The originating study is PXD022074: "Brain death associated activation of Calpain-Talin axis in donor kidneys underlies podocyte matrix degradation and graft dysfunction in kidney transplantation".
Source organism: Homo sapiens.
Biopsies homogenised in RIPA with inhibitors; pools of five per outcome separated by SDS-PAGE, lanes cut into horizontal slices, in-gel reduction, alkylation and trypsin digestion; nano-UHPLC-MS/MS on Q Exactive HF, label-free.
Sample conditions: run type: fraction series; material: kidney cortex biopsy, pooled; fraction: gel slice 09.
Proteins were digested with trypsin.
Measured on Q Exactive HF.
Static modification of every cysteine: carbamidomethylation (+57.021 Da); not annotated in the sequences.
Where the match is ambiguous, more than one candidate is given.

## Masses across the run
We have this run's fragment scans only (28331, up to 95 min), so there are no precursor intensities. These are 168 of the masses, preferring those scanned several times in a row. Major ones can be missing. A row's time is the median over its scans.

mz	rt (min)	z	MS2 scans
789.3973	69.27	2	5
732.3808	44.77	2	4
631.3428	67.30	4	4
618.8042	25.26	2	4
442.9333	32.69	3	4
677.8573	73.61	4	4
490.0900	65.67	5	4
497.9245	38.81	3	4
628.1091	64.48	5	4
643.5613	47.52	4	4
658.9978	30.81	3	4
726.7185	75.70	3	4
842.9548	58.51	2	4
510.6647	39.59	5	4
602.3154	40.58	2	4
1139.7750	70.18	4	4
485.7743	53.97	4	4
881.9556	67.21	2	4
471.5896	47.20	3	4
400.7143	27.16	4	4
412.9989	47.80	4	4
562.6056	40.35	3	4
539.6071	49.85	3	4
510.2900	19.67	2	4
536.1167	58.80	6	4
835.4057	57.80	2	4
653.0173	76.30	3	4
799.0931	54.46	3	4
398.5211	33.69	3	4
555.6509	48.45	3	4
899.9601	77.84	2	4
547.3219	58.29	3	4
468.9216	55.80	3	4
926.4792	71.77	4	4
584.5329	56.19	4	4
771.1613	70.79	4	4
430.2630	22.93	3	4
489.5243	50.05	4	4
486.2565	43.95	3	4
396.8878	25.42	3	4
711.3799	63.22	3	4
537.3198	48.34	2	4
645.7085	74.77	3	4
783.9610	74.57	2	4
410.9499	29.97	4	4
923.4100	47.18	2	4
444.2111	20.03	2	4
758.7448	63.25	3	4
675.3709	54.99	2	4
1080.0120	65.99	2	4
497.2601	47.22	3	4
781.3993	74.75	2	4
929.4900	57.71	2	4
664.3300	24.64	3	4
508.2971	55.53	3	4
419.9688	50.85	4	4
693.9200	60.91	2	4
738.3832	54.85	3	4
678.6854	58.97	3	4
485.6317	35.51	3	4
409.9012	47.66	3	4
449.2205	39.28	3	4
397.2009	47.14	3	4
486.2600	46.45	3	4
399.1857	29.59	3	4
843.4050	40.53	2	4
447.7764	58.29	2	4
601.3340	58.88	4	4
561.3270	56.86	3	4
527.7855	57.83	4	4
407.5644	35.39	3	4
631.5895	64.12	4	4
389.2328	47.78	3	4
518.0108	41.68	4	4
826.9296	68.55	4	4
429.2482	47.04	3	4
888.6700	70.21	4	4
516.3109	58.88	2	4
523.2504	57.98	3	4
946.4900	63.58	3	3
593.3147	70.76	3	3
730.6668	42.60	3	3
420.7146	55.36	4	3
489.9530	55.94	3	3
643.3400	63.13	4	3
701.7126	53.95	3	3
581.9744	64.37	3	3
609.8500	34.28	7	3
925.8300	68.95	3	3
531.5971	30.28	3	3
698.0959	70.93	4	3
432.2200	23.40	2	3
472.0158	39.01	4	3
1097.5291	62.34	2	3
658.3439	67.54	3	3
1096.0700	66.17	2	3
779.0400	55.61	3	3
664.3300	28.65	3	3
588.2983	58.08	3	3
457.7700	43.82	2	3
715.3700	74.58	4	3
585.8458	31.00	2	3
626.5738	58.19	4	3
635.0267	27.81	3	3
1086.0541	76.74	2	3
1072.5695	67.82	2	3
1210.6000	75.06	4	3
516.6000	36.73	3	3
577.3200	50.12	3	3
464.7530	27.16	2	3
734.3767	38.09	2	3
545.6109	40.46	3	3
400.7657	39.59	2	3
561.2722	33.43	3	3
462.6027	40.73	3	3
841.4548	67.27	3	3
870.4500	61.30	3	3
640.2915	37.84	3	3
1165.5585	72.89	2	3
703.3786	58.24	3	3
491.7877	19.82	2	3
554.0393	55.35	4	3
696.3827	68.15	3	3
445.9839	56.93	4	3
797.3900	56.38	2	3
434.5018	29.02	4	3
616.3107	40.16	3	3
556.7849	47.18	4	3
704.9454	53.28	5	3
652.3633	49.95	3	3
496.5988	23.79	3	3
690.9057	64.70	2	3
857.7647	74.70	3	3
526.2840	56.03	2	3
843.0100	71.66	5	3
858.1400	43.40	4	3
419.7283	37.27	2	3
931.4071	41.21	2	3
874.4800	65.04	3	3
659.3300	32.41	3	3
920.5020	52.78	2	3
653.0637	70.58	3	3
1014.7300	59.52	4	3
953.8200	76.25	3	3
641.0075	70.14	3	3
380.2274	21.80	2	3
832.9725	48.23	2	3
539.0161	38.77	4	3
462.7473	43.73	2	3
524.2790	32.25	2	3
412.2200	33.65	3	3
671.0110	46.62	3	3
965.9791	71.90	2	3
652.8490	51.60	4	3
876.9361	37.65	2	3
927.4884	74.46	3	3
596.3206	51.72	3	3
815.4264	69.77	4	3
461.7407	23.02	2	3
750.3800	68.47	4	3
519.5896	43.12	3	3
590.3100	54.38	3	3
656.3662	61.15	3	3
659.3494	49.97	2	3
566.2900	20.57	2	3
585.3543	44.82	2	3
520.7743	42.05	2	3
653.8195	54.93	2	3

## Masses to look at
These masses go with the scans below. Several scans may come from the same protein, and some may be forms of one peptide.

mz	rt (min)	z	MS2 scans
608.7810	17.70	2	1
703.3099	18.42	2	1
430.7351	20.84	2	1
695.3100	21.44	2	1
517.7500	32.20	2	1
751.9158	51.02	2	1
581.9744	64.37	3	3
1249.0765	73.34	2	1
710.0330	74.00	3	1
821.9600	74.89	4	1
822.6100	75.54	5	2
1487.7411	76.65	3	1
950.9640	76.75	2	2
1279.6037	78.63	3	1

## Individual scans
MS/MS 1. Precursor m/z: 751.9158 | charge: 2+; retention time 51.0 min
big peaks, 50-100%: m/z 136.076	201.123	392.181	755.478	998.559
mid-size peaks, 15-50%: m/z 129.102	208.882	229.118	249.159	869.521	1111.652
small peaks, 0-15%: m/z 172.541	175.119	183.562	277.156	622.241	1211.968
Likeliest peptide: DLYLENPEIKIR
ID confidence: high
Protein: Protein-glutamine gamma-glutamyltransferase 2 (TGM2, P21980)
Fragment ions:
  136.076 imm Y
  998.559 y8
  755.478 y6
  392.181 b3
  201.123 a2
  869.521 y7
  229.118 b2
  1111.652 y9
  249.159 int LY-CO
  277.156 int LY
  175.119 y1

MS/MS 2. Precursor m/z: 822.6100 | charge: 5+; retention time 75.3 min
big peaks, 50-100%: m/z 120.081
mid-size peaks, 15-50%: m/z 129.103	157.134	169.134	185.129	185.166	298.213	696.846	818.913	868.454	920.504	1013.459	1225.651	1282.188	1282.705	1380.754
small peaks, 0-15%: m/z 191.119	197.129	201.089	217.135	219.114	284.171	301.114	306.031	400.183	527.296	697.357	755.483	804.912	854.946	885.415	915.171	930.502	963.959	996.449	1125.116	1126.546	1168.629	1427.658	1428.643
Likeliest peptide: AIKEGDLSTKYDAPFVFAEVNADVVDWIQQDDGSVHK isolated at M+2
ID confidence: medium
Next best: AIKEGDLSTKYDAPFVFAEVN[Deamidated]ADVVDWIQQDDGSVHK isolated at M+1 (very low)
Protein: Protein-glutamine gamma-glutamyltransferase 2 (TGM2, P21980)
Fragment ions (top candidate):
  120.081 imm F
  868.454 b16²⁺
  818.913 b15²⁺
  157.134 a2
  185.129 b2
  1013.459 y9
  129.103 y1-H2O
  696.846 b13²⁺
  1427.658 y12
  1126.546 y10
  191.119 int FA-CO
  301.114 int NAD
  996.449 y9-NH3
  527.296 y5
  400.183 int VNAD
  219.114 int FA
  201.089 int AE
  284.171 y2
  885.415 y8

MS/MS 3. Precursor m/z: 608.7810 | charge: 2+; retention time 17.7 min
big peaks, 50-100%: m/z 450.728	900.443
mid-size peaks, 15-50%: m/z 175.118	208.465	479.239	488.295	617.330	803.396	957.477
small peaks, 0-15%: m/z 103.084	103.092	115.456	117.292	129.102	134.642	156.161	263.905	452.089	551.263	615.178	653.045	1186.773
Likeliest peptide: DGSGPGEEGKQR
ID confidence: high
Protein: Exocyst complex component 8 (EXOC8, Q8IYI6)
Fragment ions:
  450.728 y8²⁺
  900.443 y8
  479.239 y9²⁺
  488.295 y4
  617.330 y5
  803.396 y7
  175.118 y1
  957.477 y9
  551.263 y11²⁺

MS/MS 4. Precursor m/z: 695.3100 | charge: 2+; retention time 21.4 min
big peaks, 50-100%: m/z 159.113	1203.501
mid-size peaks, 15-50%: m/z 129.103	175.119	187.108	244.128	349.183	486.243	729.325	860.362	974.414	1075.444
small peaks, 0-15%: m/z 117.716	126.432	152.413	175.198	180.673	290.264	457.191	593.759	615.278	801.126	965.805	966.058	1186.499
Likeliest peptide: SVGATNMNEHSSR
ID confidence: high
Protein: Kinesin-like protein KIF3A (KIF3A, Q9Y496) (or a close relative)
Fragment ions:
  159.113 a2
  1203.501 y11
  860.362 y7
  729.325 y6
  1075.444 y9
  244.128 b3
  187.108 b2
  974.414 y8
  349.183 y3
  175.119 y1
  486.243 y4
  1186.499 y11-NH3
  593.759 y11-NH3²⁺
  615.278 y5

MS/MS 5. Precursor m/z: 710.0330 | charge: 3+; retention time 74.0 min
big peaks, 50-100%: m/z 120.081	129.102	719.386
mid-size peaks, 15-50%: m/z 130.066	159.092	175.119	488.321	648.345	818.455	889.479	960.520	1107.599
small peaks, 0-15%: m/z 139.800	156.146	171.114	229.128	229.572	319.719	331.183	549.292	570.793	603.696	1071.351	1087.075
Likeliest peptide: VKYGQCWVFAAVACTVLR
ID confidence: fairly high
Protein: Protein-glutamine gamma-glutamyltransferase 2 (TGM2, P21980)
Fragment ions:
  719.386 y6
  120.081 imm F
  960.520 y9
  818.455 y7
  1107.599 y10
  159.092 imm W
  175.119 y1
  488.321 y4
  648.345 y5
  889.479 y8
  171.114 int AV

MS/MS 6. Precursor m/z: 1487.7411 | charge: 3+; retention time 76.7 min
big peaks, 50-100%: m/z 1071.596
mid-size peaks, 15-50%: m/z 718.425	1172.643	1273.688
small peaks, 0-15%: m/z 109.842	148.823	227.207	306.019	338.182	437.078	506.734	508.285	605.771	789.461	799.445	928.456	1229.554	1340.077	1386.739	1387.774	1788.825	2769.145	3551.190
Likeliest peptide: FPLRDAVEEGDWTATVVDQQDCTLSLQLTTPANAPIGLYR
ID confidence: low
Protein: Protein-glutamine gamma-glutamyltransferase 2 (TGM2, P21980), if the peptide is right
Fragment ions:
  1071.596 y10
  718.425 y6
  1273.688 y12
  1172.643 y11
  789.461 y7
  508.285 y4
  338.182 y2
  799.445 b7

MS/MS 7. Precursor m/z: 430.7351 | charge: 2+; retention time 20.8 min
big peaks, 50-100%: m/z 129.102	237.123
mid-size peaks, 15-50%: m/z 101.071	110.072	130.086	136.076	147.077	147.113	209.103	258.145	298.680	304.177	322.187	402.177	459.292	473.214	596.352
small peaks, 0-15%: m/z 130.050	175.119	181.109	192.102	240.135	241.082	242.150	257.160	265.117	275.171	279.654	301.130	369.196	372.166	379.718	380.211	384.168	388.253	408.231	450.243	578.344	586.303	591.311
Likeliest peptide: TYHAIQK
ID confidence: high
Protein: ATP-dependent RNA helicase SUPV3L1, mitochondrial (SUPV3L1, Q8IYB8)
Fragment ions:
  237.123 a2
  129.102 y1-H2O
  298.680 y5²⁺
  110.072 imm H
  209.103 int HA
  147.113 y1
  596.352 y5
  402.177 b3
  130.086 y1-NH3
  473.214 b4
  459.292 y4
  322.187 int HAI
  101.071 imm Q
  258.145 y2-NH3
  136.076 imm Y
  388.253 y3
  450.243 int HAIQ
  380.211 y6²⁺
  275.171 y2
  257.160 y2-H2O
  301.130 int YH
  586.303 b5
  384.168 b3-H2O
  265.117 b2
  181.109 int HA-CO
  242.150 int IQ
  372.166 int YHA

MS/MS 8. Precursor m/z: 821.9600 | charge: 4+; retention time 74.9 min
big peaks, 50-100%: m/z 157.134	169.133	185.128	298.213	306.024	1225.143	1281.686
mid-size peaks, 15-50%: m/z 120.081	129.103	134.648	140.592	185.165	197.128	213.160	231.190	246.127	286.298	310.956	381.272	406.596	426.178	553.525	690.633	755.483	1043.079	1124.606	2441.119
Likeliest peptide: ALLVEPVINSYLLAERDLYLENPEIKIR isolated at M+1
ID confidence: fairly high
Protein: Protein-glutamine gamma-glutamyltransferase 2 (TGM2, P21980)
Fragment ions:
  1281.686 y21²⁺
  185.128 b2
  1225.143 y20²⁺
  298.213 b3
  157.134 a2
  169.133 int PV-CO
  197.128 int PV
  1043.079 y17²⁺
  1124.606 y18²⁺
  755.483 y6
  213.160 int LV

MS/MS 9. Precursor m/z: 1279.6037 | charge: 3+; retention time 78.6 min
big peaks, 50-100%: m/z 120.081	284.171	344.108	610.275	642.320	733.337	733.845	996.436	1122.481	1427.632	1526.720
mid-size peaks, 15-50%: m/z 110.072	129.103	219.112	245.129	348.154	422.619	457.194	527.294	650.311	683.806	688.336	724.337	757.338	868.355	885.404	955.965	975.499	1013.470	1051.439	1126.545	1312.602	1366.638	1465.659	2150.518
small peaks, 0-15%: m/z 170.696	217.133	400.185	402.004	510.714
Likeliest peptide: [Acetyl]-EGDLSTKYDAPFVFAEVNADVVDWIQQDDGSVHK
ID confidence: fairly high
Protein: Protein-glutamine gamma-glutamyltransferase 2 (TGM2, P21980)
Fragment ions:
  344.108 b3
  1122.481 b10
  120.081 imm F
  284.171 y2
  1427.632 y12
  733.845 b13²⁺ isotope
  610.275 b11²⁺
  642.320 y6
  1526.720 y13
  996.436 y9-NH3
  733.337 b13²⁺
  1013.470 y9
  527.294 y5
  683.806 b12²⁺
  1465.659 b13
  1366.638 b12
  1126.545 y10
  348.154 int FAE
  757.338 y7
  129.103 y1-H2O
  1312.602 y11
  1051.439 b9
  457.194 b4
  245.129 int PF
  885.404 y8
  219.112 int FA
  110.072 imm H
  724.337 b13-H2O²⁺
  217.133 int PF-CO

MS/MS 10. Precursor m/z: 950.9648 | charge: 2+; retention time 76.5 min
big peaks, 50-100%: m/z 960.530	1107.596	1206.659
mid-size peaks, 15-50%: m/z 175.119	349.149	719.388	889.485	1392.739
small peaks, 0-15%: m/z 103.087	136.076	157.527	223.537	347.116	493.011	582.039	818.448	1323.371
Relative to scan 5, the neutral mass is about 227.16 Da lighter. Recurring here: scan 5's y1, y6, y7, y8, y9 and y10.
Likeliest peptide: YGQCWVFAAVACTVLR
ID confidence: high
Protein: Protein-glutamine gamma-glutamyltransferase 2 (TGM2, P21980)
Fragment ions:
  1107.596 y10
  960.530 y9
  1206.659 y11
  889.485 y8
  1392.739 y12
  349.149 b3
  719.388 y6
  175.119 y1
  818.448 y7
  347.116 int CW
  136.076 imm Y

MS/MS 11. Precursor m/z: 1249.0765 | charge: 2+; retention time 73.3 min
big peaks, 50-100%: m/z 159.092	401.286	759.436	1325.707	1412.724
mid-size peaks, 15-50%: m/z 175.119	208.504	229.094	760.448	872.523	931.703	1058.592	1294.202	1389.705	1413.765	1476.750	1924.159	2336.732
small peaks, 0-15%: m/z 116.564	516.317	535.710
Likeliest peptide: WDNNYGDGVSPM[Oxidation]SWIGSVDILR
ID confidence: fairly high
Protein: Protein-glutamine gamma-glutamyltransferase 2 (TGM2, P21980)
Fragment ions:
  759.436 y7
  159.092 imm W
  401.286 y3
  1476.750 y13
  1389.705 y12
  1058.592 y9
  175.119 y1
  872.523 y8
  229.094 int NN
  516.317 y4

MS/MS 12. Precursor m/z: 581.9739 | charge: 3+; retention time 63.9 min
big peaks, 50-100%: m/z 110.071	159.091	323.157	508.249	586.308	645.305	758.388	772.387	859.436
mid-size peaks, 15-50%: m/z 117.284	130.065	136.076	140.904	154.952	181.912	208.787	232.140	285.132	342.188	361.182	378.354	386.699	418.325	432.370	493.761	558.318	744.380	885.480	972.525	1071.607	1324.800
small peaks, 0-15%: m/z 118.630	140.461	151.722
Likeliest peptide: RGQPFWLTLHFEGR
ID confidence: high
Protein: Protein-glutamine gamma-glutamyltransferase 2 (TGM2, P21980)
Fragment ions:
  586.308 b5
  159.091 imm W
  508.249 y4
  645.305 y5
  110.071 imm H
  323.157 y5²⁺
  859.436 y7
  758.388 y6
  772.387 b6
  232.140 y2
  342.188 b3
  972.525 y8
  885.480 b7
  558.318 a5
  386.699 b6²⁺
  493.761 b8²⁺
  361.182 y3
  285.132 int HF

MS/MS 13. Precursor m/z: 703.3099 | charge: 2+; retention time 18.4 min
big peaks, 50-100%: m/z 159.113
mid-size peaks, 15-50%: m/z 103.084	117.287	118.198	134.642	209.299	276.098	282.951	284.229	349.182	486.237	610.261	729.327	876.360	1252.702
Compared with scan 4, the neutral mass is about 16.00 Da heavier. The peaks in common include that scan's y3, y4 and y6. Shifted by that mass: that scan's y7 to 876.360.
Likeliest peptide: SVGATNM[Oxidation]NEHSSR
ID confidence: fairly high
Protein: Kinesin-like protein KIF3A (KIF3A, Q9Y496) (or a close relative)
Fragment ions:
  159.113 a2
  486.237 y4
  610.261 y11²⁺
  349.182 y3
  729.327 y6
  876.360 y7

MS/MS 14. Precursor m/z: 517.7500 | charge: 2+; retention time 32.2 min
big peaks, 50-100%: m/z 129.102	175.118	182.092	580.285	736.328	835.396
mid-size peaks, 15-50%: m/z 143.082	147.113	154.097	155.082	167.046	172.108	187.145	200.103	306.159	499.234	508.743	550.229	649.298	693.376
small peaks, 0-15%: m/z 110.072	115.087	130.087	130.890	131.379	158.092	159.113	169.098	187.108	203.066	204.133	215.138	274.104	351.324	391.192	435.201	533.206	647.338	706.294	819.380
Likeliest peptide: QAVSVDEMR
ID confidence: high
Protein: Kinesin-like protein KIF3A (KIF3A, Q9Y496)
Fragment ions:
  736.328 y6
  175.118 y1
  182.092 b2-H2O
  835.396 y7
  550.229 y4
  200.103 b2
  649.298 y5
  306.159 y2
  172.108 a2
  508.743 p-H2O²⁺
  159.113 int VS-CO
  169.098 int VS-H2O
  158.092 y1-NH3
  435.201 y3
  533.206 y4-NH3
  187.108 int VS

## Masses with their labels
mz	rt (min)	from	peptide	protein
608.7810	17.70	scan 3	DGSGPGEEGKQR	EXOC8
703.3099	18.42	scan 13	SVGATNM[Oxidation]NEHSSR	KIF3A (or a close relative)
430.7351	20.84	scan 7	TYHAIQK	SUPV3L1
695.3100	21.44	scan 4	SVGATNMNEHSSR	KIF3A (or a close relative)
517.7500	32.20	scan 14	QAVSVDEMR	KIF3A
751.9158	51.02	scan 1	DLYLENPEIKIR	TGM2
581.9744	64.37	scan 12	RGQPFWLTLHFEGR	TGM2
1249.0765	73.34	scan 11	WDNNYGDGVSPM[Oxidation]SWIGSVDILR	TGM2
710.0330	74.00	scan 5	VKYGQCWVFAAVACTVLR	TGM2
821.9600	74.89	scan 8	ALLVEPVINSYLLAERDLYLENPEIKIR isolated at M+1	TGM2
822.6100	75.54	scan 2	AIKEGDLSTKYDAPFVFAEVNADVVDWIQQDDGSVHK isolated at M+2 (uncertain)	TGM2
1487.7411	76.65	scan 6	FPLRDAVEEGDWTATVVDQQDCTLSLQLTTPANAPIGLYR (uncertain)	TGM2, if the peptide is right
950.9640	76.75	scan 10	YGQCWVFAAVACTVLR	TGM2
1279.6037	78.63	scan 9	[Acetyl]-EGDLSTKYDAPFVFAEVNADVVDWIQQDDGSVHK	TGM2

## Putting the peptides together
- Scans 1, 2, 5, 8, 9, 10, 11 and 12: 8 peptides of Protein-glutamine gamma-glutamyltransferase 2 (TGM2, P21980). These scans cover residues 35-48, 241-262, 272-289, 378-414 and 565-592 of its 687 residues. Scan 6 may belong here too.
- Scans 4, 13 and 14: 2 peptides of Kinesin-like protein KIF3A (KIF3A, Q9Y496). These scans cover residues 35-43 and 207-219 of its 699 residues. 1 of the peptides could also come from a close relative.